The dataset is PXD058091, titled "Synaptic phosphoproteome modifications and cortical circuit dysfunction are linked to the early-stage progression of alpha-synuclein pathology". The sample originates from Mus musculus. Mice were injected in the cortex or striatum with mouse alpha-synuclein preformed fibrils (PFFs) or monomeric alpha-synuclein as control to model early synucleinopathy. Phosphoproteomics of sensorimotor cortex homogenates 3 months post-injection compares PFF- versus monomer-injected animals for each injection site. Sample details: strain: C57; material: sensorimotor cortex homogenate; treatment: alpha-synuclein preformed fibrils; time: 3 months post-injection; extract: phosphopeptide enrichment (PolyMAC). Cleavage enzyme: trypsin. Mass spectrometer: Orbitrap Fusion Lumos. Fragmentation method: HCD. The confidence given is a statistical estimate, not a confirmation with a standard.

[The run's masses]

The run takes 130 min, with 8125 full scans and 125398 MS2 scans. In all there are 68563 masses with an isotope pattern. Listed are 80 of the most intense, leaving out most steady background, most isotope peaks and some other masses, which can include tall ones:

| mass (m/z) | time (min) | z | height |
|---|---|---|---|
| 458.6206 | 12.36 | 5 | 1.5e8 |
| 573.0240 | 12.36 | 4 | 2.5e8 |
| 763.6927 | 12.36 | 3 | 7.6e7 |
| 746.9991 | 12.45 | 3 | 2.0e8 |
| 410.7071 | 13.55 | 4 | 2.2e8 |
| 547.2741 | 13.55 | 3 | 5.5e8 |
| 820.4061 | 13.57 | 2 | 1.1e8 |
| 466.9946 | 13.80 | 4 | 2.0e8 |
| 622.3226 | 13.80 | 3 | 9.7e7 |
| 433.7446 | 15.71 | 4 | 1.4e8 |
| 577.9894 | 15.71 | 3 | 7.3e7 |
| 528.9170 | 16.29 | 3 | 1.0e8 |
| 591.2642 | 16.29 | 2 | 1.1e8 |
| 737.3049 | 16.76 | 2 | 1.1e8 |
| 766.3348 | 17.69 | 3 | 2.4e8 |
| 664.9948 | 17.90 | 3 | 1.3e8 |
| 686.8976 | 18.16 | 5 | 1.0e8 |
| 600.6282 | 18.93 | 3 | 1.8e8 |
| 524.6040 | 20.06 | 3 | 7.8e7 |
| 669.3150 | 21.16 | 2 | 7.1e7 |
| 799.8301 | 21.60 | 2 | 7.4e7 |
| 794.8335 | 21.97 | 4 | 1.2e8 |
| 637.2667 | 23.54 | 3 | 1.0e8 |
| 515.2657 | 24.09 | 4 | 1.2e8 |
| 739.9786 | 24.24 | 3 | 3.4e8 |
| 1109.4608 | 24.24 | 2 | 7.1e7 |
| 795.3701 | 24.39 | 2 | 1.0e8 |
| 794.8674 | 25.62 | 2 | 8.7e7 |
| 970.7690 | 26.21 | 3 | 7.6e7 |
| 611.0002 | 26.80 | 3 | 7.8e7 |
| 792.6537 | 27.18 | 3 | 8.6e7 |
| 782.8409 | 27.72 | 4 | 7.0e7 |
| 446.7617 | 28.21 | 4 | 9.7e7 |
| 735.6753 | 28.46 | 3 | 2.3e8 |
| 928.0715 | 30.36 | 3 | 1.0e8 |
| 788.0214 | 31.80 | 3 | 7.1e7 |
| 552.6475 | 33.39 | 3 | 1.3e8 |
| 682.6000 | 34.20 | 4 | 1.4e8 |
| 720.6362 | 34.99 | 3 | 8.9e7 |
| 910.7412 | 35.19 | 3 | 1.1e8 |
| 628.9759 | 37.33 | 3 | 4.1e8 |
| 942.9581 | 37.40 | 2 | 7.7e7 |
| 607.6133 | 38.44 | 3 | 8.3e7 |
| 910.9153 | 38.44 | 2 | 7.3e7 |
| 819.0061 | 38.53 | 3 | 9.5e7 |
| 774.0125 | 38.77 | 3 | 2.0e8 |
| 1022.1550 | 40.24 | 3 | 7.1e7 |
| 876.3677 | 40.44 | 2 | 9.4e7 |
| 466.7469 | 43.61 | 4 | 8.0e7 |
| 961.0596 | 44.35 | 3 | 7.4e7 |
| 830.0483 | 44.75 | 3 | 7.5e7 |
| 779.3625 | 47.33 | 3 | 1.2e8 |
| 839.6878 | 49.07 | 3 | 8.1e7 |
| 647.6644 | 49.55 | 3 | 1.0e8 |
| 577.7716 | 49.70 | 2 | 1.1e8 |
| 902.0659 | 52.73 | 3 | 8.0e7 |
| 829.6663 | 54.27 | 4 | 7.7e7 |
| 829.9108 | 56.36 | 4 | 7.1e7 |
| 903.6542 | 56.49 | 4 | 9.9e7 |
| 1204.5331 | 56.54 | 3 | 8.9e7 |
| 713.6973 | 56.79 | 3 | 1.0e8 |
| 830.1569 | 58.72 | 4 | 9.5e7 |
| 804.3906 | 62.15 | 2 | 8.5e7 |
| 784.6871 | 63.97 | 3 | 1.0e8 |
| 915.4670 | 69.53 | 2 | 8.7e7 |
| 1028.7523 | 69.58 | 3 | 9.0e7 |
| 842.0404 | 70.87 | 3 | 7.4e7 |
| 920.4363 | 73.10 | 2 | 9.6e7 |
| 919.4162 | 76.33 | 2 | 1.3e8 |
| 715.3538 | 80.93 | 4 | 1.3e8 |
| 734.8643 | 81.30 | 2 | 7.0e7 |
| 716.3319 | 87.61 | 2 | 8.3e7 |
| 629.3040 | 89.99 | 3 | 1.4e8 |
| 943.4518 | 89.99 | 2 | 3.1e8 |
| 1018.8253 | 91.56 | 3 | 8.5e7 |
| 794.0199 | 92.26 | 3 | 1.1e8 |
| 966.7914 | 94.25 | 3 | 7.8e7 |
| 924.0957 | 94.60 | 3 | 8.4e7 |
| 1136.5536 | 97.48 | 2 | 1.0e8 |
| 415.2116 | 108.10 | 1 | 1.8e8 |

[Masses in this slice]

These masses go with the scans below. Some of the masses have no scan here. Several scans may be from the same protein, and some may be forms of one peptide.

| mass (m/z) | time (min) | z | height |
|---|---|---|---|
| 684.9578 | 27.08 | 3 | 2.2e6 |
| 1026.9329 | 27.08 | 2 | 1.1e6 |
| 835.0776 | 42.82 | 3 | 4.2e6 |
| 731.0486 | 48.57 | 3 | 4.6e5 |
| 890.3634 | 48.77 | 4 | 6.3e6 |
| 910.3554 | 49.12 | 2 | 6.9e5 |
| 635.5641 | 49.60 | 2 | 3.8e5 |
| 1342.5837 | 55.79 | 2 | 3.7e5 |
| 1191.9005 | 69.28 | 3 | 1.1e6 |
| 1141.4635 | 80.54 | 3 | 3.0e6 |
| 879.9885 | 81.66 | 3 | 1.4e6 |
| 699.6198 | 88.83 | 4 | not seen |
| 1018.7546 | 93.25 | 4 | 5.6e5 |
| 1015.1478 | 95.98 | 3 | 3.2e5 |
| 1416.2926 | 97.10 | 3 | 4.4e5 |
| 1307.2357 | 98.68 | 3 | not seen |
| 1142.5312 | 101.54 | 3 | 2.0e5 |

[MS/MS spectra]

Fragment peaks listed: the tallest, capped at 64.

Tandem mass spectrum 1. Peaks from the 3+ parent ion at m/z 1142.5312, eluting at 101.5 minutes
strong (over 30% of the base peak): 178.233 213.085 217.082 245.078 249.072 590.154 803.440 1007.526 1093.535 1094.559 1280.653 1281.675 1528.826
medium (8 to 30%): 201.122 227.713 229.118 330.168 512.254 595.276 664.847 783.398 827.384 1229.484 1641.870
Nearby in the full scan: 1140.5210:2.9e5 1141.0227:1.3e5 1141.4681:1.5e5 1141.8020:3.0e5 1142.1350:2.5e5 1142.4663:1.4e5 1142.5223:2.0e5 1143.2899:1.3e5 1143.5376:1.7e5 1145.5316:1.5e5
Annotated peaks: {"803.440": "y7+", "1007.526": "y9+ +GF", "1094.559": "y10+ +S", "1280.653": "y12+ +SV", "783.398": "y15++ +DGI", "229.118": "b2+ +LD", "201.122": "a2+"}
Shortlist:
- LDFS[Phospho]C[Carbamidomethyl]QENLLQDLSDDGISVSGFPLSSPFR picked at isotope +2 [tentative, 40%]
- LDFSC[Carbamidomethyl]QENLLQDLS[Phospho]DDGISVSGFPLSSPFR picked at isotope +2 [speculative, 15%]
Too few site-determining ions to place the modification firmly.
Source protein: Trafficking protein particle complex subunit 9 (Trappc9, Q3U0M1), if the peptide is right

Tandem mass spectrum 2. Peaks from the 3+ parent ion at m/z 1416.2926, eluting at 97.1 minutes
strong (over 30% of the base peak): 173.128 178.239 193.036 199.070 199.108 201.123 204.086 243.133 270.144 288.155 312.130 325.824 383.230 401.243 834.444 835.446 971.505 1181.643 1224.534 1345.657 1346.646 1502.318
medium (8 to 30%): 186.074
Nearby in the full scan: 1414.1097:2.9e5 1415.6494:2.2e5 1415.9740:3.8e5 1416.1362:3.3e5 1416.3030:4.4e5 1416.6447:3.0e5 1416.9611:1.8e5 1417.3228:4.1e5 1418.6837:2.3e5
Annotated peaks: {"834.444": "y7+", "971.505": "y8+ +H", "1181.643": "y10+ +PL", "201.123": "b2+ +SI", "288.155": "b3+ +S", "401.243": "b4+ +L", "270.144": "b3-H2O+", "383.230": "b4-H2O+", "173.128": "a2+", "243.133": "LE internal", "835.446": "y7+ iso1"}
Shortlist:
- SISLLEPS[Phospho]ESEST[Phospho]PEAGGLPEVFSSDEEPLHPFSQLSR picked at isotope +2 [speculative, 10%]
- SISLLEPSESES[Phospho]T[Phospho]PEAGGLPEVFSSDEEPLHPFSQLSR picked at isotope +2 [speculative, 5%]
- SISLLEPSES[Phospho]EST[Phospho]PEAGGLPEVFSSDEEPLHPFSQLSR picked at isotope +2 [speculative, 5%]
- SISLLEPSESEST[Phospho]PEAGGLPEVFS[Phospho]SDEEPLHPFSQLSR picked at isotope +2 [speculative, 5%]
Too few site-determining ions to place the modification firmly.
Source protein: Protein phosphatase Slingshot homolog 3 (Ssh3, Q8K330), if the peptide is right

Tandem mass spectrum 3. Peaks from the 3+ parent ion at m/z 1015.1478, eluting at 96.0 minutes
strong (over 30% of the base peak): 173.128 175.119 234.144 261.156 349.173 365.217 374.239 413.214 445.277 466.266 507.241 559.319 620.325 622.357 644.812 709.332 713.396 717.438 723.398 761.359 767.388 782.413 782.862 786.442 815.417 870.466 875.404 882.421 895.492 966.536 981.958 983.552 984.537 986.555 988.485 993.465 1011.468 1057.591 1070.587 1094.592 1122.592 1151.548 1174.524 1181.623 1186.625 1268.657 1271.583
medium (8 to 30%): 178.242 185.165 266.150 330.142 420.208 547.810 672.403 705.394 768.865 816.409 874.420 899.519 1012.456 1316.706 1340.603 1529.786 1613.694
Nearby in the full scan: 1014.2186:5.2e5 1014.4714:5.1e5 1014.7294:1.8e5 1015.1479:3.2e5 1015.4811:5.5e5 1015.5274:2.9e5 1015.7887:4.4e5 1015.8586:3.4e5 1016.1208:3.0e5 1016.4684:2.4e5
Annotated peaks: {"175.119": "y1+ +R", "713.396": "y6+", "993.465": "y8+ +LS[Phospho]", "761.359": "b7+", "875.404": "b8+ +N", "988.485": "b9+ +I", "1151.548": "b10+ +Y", "644.812": "b11++ +H", "709.332": "b12++ +E", "782.862": "b13++ +F", "782.413": "y7-H3PO4+", "895.492": "y8-H3PO4+", "966.536": "y9-H3PO4+", "1094.592": "y10-H3PO4+", "547.810": "y10-H3PO4++", "1181.623": "y11-H3PO4+", "1268.657": "y12-H3PO4+", "1271.583": "b11-NH3+", "874.420": "b15-NH3++", "981.958": "b17-NH3++"}
Shortlist:
- [Gln->pyro-Glu]-QLAQEAHNIYHEFLSSQALS[Phospho]PVNIDR [firm, 99%]
Source protein: Regulator of G-protein signaling 14 (Rgs14, P97492)
Likely co-fragmented peptide: TVPPAVTGVTFLSGGQSEEEASINLNAINK, 3+, precursor 1015.19. Ions: y2+ 261.156, y3+ 374.239, y4+ 445.277, b5+ 466.266, y5+ 559.319, y6+ 672.403, y7+ 786.442, b11+ 1070.587

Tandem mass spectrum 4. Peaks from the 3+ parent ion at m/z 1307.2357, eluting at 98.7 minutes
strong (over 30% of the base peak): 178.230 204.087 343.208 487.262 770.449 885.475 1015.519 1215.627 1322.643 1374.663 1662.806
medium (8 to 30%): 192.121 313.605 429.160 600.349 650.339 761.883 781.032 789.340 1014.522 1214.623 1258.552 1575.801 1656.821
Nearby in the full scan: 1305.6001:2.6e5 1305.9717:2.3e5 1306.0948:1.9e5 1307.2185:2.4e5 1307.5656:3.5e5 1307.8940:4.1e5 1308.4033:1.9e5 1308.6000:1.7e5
Annotated peaks: {"343.208": "y3+ +PAR", "487.262": "y5+ +GS", "600.349": "y6+ +L", "770.449": "y8+ +GL", "885.475": "y9+ +D", "1014.522": "y10+ +E", "1214.623": "y12+ +SL", "1374.663": "y13+ +C[Carbamidomethyl]", "429.160": "PESD internal", "1015.519": "y10+ iso1", "1215.627": "y12+ iso1"}
Shortlist:
- QGSVEPESDC[Carbamidomethyl]SQTVS[Phospho]PDTLC[Carbamidomethyl]SSLC[Carbamidomethyl]SLEDGLLGSPAR picked at isotope +1 [speculative, 20%]
- QGSVEPESDC[Carbamidomethyl]SQTVSPDTLC[Carbamidomethyl]S[Phospho]SLC[Carbamidomethyl]SLEDGLLGSPAR picked at isotope +1 [speculative, 10%]
- QGSVEPESDC[Carbamidomethyl]SQTVSPDTLC[Carbamidomethyl]SS[Phospho]LC[Carbamidomethyl]SLEDGLLGSPAR picked at isotope +1 [speculative, 10%]
- QGS[Phospho]VEPESDC[Carbamidomethyl]SQTVSPDTLC[Carbamidomethyl]SSLC[Carbamidomethyl]SLEDGLLGSPAR picked at isotope +1 [speculative, 5%]
Too few site-determining ions to place the modification firmly.
Source protein: Protein FAM131A (Fam131a, Q8BWU3), if the peptide is right

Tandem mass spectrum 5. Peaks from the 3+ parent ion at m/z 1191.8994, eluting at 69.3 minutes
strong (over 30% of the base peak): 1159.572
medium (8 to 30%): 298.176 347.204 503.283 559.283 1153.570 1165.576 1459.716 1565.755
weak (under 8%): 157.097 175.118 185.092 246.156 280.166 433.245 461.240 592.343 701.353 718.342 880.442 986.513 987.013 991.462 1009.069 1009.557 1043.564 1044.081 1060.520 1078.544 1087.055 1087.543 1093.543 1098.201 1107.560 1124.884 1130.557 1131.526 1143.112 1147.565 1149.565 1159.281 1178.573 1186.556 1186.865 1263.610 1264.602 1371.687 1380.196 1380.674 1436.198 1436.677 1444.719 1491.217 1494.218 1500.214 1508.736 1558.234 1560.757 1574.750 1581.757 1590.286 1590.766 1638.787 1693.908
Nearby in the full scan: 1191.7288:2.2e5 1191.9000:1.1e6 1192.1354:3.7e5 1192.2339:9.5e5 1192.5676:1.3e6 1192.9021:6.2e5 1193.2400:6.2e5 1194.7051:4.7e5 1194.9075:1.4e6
Annotated peaks: {"175.118": "y1+ +R", "246.156": "y2+ +A", "347.204": "y3+ +T", "559.283": "y5+ +PD", "185.092": "b2+ +SP", "298.176": "b3+ +L", "461.240": "b4+ +Y", "718.342": "b6+ +QE", "991.462": "b8+ +C[Carbamidomethyl]L", "1263.610": "y13-H3PO4+", "986.513": "y19-H3PO4++", "280.166": "b3-H2O+", "157.097": "a2+", "433.245": "a4+", "987.013": "y19-H3PO4++ iso1"}
Shortlist:
- SPLYQEC[Carbamidomethyl]LLAEAEGRPLREPGSSHLGS[Phospho]PDTAR [fair, 75%]
- SPLYQEC[Carbamidomethyl]LLAEAEGRPLREPGSS[Phospho]HLGSPDTAR [speculative, 10%]
- SPLYQEC[Carbamidomethyl]LLAEAEGRPLREPGS[Phospho]SHLGSPDTAR [speculative, 5%]
Too few site-determining ions to place the modification firmly.
Source protein: Regulator of G-protein signaling 14 (Rgs14, P97492)

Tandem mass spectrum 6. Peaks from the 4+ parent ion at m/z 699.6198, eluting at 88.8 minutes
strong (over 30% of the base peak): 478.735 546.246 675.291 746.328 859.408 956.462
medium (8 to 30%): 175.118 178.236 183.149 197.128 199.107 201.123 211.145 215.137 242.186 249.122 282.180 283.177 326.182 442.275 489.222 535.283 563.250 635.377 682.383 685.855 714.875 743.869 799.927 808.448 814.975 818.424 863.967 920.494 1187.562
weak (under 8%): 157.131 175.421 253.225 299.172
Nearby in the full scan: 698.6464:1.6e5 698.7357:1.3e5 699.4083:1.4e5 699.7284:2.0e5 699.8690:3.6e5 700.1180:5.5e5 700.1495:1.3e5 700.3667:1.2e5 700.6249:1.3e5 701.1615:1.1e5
Annotated peaks: {"175.118": "y1+ +R", "489.222": "y4+ +PC[Carbamidomethyl]G", "546.246": "y5+ +G", "675.291": "y6+ +E", "746.328": "y7+ +A", "859.408": "y8+ +L", "956.462": "y9+ +P", "478.735": "y9++", "535.283": "y10++ +L", "242.186": "b2+ +LK", "714.875": "b13++", "799.927": "b15++ +LG", "863.967": "b16++ +Q", "920.494": "b17++ +L", "814.975": "b16-H3PO4++", "183.149": "LP-CO internal", "211.145": "LP internal", "282.180": "PLA internal", "283.177": "KPG internal", "299.172": "LGQ internal"}
Shortlist:
- LKPGKS[Phospho]LPLGVEELGQLPLAEGPC[Carbamidomethyl]GR [good, 90%]
Source protein: Regulator of G-protein signaling 14 (Rgs14, P97492)

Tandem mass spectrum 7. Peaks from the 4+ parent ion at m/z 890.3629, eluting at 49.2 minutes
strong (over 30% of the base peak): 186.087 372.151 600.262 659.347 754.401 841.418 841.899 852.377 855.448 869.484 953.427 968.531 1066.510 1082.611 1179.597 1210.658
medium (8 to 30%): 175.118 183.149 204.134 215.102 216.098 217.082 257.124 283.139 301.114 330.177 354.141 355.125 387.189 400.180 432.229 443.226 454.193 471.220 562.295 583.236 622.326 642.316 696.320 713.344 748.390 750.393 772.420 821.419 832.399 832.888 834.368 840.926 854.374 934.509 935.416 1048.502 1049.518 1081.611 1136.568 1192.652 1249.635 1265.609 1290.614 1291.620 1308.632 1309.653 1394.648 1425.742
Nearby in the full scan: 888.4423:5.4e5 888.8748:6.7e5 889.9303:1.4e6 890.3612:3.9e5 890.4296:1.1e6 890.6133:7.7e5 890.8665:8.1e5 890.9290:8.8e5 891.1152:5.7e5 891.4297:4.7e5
Annotated peaks: {"175.118": "y1+ +R", "562.295": "y6+", "659.347": "y7+ +P", "330.177": "y7++", "869.484": "y9+ +PL", "216.098": "b2+ +SQ", "642.316": "y7-NH3+"}
Shortlist:
- SQS[Phospho]ELDDQHDYDSVASDEDTDQEPLPSAGATR [speculative, 35%]
- SQSELDDQHDY[Phospho]DSVASDEDTDQEPLPSAGATR [speculative, 10%]
- SQSELDDQHDYDS[Phospho]VASDEDTDQEPLPSAGATR [speculative, 5%]
Too few site-determining ions to place the modification firmly.
Source protein: ARF GTPase-activating protein GIT1 (Git1, Q68FF6), if the peptide is right

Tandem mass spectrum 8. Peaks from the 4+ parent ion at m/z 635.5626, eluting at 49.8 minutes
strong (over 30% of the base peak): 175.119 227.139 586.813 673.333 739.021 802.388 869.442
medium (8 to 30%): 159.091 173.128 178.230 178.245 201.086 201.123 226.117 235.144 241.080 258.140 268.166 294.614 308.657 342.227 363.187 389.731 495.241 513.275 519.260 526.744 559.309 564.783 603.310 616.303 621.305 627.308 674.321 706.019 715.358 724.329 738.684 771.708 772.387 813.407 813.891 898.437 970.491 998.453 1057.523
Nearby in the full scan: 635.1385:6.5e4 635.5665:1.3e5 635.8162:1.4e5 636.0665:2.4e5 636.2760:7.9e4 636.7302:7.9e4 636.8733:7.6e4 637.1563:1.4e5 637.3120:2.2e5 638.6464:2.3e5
Annotated peaks: {"175.119": "y1+ +R", "519.260": "y4+ +TQD", "616.303": "y5+ +P", "308.657": "y5++", "673.333": "y6+ +G", "772.387": "y7+ +V", "869.442": "y8+ +P", "970.491": "y9+ +T", "1057.523": "y10+ +S", "802.388": "y16++", "738.684": "y21+++", "771.708": "y22+++ +V", "227.139": "b2+ +[Acetyl]-AL", "674.321": "b20+++", "998.453": "y19-H2O++", "173.128": "VT-CO internal", "201.123": "VT internal", "739.021": "y21+++ iso1"}
Shortlist:
- [Acetyl]-ALVTVSRS[Phospho]PPASGHSTPVGPTQDR [tentative, 45%]
- [Acetyl]-ALVT[Phospho]VSRSPPASGHSTPVGPTQDR [speculative, 20%]
- [Acetyl]-ALVTVS[Phospho]RSPPASGHSTPVGPTQDR [speculative, 15%]
- [Acetyl]-ALVTVSRSPPAS[Phospho]GHSTPVGPTQDR [speculative, 5%]
Too few site-determining ions to place the modification firmly.
Source protein: Protein phosphatase Slingshot homolog 3 (Ssh3, Q8K330)

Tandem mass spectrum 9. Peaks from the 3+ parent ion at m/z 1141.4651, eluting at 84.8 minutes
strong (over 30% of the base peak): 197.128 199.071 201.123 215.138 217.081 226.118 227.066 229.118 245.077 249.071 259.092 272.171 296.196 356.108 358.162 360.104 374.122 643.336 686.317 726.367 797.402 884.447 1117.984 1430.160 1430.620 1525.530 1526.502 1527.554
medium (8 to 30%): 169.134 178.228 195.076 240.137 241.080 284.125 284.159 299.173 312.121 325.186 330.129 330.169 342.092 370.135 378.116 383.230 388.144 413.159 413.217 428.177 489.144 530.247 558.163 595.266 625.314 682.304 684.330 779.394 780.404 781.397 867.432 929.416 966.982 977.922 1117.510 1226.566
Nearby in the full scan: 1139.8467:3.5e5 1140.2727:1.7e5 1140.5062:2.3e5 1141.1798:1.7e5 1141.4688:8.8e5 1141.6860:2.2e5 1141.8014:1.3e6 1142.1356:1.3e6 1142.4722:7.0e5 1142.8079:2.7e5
Annotated peaks: none
Shortlist: no confident match

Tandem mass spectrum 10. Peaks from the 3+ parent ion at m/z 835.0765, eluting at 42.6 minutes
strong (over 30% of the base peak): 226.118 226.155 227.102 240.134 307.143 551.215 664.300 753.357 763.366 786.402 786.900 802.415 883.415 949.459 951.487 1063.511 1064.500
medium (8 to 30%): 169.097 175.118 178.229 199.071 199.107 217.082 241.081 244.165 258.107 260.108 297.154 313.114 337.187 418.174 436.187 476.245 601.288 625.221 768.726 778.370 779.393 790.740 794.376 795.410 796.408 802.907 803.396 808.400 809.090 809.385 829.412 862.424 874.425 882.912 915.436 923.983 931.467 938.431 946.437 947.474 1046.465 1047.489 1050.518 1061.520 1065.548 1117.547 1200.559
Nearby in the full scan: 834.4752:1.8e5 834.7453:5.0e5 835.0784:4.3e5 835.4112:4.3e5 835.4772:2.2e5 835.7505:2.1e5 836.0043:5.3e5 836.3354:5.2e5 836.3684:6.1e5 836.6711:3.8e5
Annotated peaks: none
Shortlist: unidentified

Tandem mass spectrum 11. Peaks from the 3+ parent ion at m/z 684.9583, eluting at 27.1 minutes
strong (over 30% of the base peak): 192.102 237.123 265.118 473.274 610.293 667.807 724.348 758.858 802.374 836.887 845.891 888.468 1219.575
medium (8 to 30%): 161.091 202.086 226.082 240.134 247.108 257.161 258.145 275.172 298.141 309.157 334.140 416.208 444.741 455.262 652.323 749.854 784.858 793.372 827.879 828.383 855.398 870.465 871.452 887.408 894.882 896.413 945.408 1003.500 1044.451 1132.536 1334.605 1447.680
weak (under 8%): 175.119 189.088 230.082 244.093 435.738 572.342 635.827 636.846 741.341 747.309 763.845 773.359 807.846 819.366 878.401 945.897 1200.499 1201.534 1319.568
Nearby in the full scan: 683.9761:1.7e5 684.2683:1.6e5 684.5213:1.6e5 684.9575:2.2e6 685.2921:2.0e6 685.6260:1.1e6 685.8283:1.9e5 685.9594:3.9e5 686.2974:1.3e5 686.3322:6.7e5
Annotated peaks: {"275.172": "y2+ +QK", "473.274": "y4+ +PT", "572.342": "y5+ +V", "888.468": "y7+ +C[Carbamidomethyl]R", "444.741": "y7++", "1003.500": "y8+ +D", "1132.536": "y9+ +E", "1219.575": "y10+ +S", "610.293": "y10++", "1334.605": "y11+ +D", "667.807": "y11++", "1447.680": "y12+ +L", "724.348": "y12++", "807.846": "y13++ +S[Phospho]", "894.882": "y15++ +SS", "945.408": "y16++ +T", "265.118": "b2+ +YT", "257.161": "y2-H2O+", "258.145": "y2-NH3+", "455.262": "y4-H2O+", "870.465": "y7-H2O+", "871.452": "y7-NH3+", "435.738": "y7-H2O++", "758.858": "y13-H3PO4++", "802.374": "y14-H3PO4++", "845.891": "y15-H3PO4++", "896.413": "y16-H3PO4++", "247.108": "b2-H2O+", "334.140": "b3-H2O+", "237.123": "a2+", "161.091": "TS-CO internal", "189.088": "TS internal", "416.208": "C[Carbamidomethyl]RV internal"}
Shortlist:
- YTSSS[Phospho]LDSEDC[Carbamidomethyl]RVPTQK [firm, 99%]
Source protein: Teneurin-2 (Tenm2, Q9WTS5)

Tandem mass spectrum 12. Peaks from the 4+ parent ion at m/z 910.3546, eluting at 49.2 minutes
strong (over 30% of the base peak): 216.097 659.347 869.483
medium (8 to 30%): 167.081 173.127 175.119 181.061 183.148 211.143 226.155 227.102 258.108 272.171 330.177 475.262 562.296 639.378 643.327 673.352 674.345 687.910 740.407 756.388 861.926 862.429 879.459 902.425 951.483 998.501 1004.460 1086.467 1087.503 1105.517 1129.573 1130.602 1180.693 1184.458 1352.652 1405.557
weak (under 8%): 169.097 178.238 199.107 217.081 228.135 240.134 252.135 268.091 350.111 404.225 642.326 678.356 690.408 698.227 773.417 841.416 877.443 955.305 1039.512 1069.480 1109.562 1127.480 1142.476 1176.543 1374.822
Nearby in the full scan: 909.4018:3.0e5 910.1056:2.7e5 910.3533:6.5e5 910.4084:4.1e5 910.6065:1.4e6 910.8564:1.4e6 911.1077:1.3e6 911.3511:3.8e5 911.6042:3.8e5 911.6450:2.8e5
Annotated peaks: {"175.119": "y1+ +R", "404.225": "y4+ +GAT", "475.262": "y5+ +A", "562.296": "y6+ +S", "659.347": "y7+ +P", "330.177": "y7++", "869.483": "y9+ +PL", "1184.458": "y31+++", "216.097": "b2+ +SQ", "642.326": "y7-NH3+", "1109.562": "y11-NH3+"}
Shortlist:
- SQS[Phospho]ELDDQHDYDS[Phospho]VASDEDTDQEPLPSAGATR [speculative, 25%]
- SQS[Phospho]ELDDQHDYDSVAS[Phospho]DEDTDQEPLPSAGATR [speculative, 15%]
- SQS[Phospho]ELDDQHDY[Phospho]DSVASDEDTDQEPLPSAGATR [speculative, 10%]
- SQSELDDQHDYDS[Phospho]VAS[Phospho]DEDTDQEPLPSAGATR [speculative, 10%]
Too few site-determining ions to place the modification firmly.
Source protein: ARF GTPase-activating protein GIT1 (Git1, Q68FF6), if the peptide is right

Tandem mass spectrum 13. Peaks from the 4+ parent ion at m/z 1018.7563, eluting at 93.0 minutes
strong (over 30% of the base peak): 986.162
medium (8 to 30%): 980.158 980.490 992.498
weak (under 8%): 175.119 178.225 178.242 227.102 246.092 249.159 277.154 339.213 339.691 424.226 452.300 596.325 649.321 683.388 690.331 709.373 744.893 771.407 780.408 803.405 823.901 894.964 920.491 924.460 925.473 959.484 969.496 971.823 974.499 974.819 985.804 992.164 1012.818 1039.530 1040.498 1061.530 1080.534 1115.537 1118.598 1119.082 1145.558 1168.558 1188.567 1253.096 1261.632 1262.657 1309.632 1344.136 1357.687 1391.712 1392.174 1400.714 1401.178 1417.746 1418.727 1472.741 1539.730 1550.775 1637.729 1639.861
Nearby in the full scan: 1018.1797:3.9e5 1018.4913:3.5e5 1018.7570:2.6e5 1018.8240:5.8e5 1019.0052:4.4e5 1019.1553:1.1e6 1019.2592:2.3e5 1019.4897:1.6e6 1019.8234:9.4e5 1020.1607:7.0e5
Annotated peaks: {"683.388": "y6+", "1115.537": "y10+", "277.154": "b2+ +LY", "424.226": "b3+ +F", "974.499": "b8+", "1639.861": "b15+", "1080.534": "b20++", "986.162": "b26+++", "920.491": "y9-H3PO4+", "649.321": "y12-H3PO4++", "1637.729": "y14-H2O+", "1119.082": "y20-H3PO4++", "249.159": "a2+"}
Shortlist:
- LYFAQTLHIGSSHLAPPNPDKQFLIS[Phospho]PPAS[Phospho]PPVGWK picked at isotope +1 [fair, 80%]
Source protein: Calcipressin-1 (Rcan1, Q9JHG6), if the peptide is right

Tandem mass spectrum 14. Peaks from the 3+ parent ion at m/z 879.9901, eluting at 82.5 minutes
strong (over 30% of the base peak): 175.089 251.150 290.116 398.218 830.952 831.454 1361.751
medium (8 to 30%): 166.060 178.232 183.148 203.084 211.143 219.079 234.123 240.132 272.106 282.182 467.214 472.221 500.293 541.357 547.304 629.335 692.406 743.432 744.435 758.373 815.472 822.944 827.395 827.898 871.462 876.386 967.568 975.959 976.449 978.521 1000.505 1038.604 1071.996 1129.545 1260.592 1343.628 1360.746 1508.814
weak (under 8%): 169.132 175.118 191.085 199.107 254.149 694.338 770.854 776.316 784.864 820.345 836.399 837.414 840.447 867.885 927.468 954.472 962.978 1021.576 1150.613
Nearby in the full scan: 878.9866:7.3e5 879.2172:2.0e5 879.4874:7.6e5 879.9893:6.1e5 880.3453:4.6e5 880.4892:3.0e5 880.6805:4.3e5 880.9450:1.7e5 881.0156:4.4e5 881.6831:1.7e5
Annotated peaks: none
Shortlist: no reliable match

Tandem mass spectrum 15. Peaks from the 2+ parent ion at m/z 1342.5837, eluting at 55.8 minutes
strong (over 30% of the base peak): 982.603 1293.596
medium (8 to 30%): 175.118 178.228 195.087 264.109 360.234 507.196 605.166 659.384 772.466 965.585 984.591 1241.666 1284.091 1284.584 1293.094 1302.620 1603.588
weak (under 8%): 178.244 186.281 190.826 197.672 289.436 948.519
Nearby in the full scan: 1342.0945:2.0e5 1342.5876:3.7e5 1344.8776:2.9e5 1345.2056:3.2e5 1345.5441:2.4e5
Annotated peaks: {"175.118": "y1+ +R", "360.234": "y3+ +GK", "659.384": "y6+ +GLE", "772.466": "y7+ +L", "982.603": "y9+ +PL", "1241.666": "y12+ +SGD", "195.087": "b2+ +HG", "605.166": "b6+", "965.585": "y9-NH3+", "264.109": "b3-H3PO4+", "507.196": "b6-H3PO4+", "1603.588": "b16-H3PO4+", "1293.094": "precursor-H3PO4++", "1293.596": "precursor-H3PO4++ iso1"}
Shortlist:
- HGS[Phospho]GADSDYENTQSGDPLLGLEGKR picked at isotope +1 [fair, 80%]
- HGSGADS[Phospho]DYENTQSGDPLLGLEGKR picked at isotope +1 [speculative, 5%]
Too few site-determining ions to place the modification firmly.
Source protein: ARF GTPase-activating protein GIT1 (Git1, Q68FF6)

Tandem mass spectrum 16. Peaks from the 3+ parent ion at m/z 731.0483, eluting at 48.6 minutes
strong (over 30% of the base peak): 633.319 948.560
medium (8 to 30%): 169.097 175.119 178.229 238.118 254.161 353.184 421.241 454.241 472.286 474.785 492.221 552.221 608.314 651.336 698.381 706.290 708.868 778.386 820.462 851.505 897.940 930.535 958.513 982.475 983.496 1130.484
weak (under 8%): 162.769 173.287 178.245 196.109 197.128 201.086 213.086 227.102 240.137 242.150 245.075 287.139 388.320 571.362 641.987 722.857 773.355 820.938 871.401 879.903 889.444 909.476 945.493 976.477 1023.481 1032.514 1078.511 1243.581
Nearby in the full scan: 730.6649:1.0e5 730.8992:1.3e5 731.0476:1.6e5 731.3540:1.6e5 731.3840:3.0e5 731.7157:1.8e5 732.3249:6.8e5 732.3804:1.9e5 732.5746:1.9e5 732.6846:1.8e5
Annotated peaks: {"851.505": "y8+", "948.560": "y9+ +P", "474.785": "y9++", "820.462": "y16++", "552.221": "b4+", "706.290": "b6+ +PG", "1130.484": "b10+", "1243.581": "b11+ +I", "454.241": "b4-H3PO4+", "608.314": "b6-H3PO4+", "353.184": "b7-H3PO4++", "492.221": "b9-H2O++", "1032.514": "b10-H3PO4+", "698.381": "precursor-H3PO4+++", "213.086": "DP internal", "254.161": "PR internal"}
Shortlist:
- LRS[Phospho]DPGPPTEIPGPRPSPLK [good, 90%]
Source protein: FYVE, RhoGEF and PH domain-containing protein 1 (Fgd1, P52734)

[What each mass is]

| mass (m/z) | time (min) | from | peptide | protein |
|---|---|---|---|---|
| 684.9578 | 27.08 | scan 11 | YTSSS[Phospho]LDSEDC[Carbamidomethyl]RVPTQK | Tenm2 |
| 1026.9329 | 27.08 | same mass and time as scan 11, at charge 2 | YTSSS[Phospho]LDSEDC[Carbamidomethyl]RVPTQK | Tenm2 |
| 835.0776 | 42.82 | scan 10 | unlabelled | - |
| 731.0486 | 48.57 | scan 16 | LRS[Phospho]DPGPPTEIPGPRPSPLK | Fgd1 |
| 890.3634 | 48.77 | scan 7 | SQS[Phospho]ELDDQHDYDSVASDEDTDQEPLPSAGATR (only a guess) | Git1, if the peptide is right |
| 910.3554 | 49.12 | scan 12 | SQS[Phospho]ELDDQHDYDS[Phospho]VASDEDTDQEPLPSAGATR (only a guess) | Git1, if the peptide is right |
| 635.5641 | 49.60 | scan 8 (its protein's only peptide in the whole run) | [Acetyl]-ALVTVSRS[Phospho]PPASGHSTPVGPTQDR (site uncertain) | Ssh3 (rests on one peptide) |
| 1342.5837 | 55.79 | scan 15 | HGS[Phospho]GADSDYENTQSGDPLLGLEGKR picked at isotope +1 (site uncertain) | Git1 |
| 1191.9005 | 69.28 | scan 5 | SPLYQEC[Carbamidomethyl]LLAEAEGRPLREPGSSHLGS[Phospho]PDTAR (site uncertain) | Rgs14 |
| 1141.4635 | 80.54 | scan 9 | unlabelled | - |
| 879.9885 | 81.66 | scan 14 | unlabelled | - |
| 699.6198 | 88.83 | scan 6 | LKPGKS[Phospho]LPLGVEELGQLPLAEGPC[Carbamidomethyl]GR | Rgs14 |
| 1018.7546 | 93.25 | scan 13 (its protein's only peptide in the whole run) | LYFAQTLHIGSSHLAPPNPDKQFLIS[Phospho]PPAS[Phospho]PPVGWK picked at isotope +1 (uncertain) | Rcan1, if the peptide is right (rests on one peptide) |
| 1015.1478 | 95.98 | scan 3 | [Gln->pyro-Glu]-QLAQEAHNIYHEFLSSQALS[Phospho]PVNIDR | Rgs14 |
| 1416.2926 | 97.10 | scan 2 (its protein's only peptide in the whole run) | SISLLEPS[Phospho]ESEST[Phospho]PEAGGLPEVFSSDEEPLHPFSQLSR picked at isotope +2 (only a guess) | Ssh3, if the peptide is right (rests on one peptide) |
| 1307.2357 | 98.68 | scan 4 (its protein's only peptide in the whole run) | QGSVEPESDC[Carbamidomethyl]SQTVS[Phospho]PDTLC[Carbamidomethyl]SSLC[Carbamidomethyl]SLEDGLLGSPAR picked at isotope +1 (only a guess) | Fam131a, if the peptide is right (rests on one peptide) |
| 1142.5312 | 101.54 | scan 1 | LDFS[Phospho]C[Carbamidomethyl]QENLLQDLSDDGISVSGFPLSSPFR picked at isotope +2 (only a guess) | Trappc9, if the peptide is right |

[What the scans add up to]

- Scans 3, 5 and 6: 3 peptides of Regulator of G-protein signaling 14 (Rgs14, P97492). These scans cover residues 113-138, 177-208 and 213-238 of its 547 residues.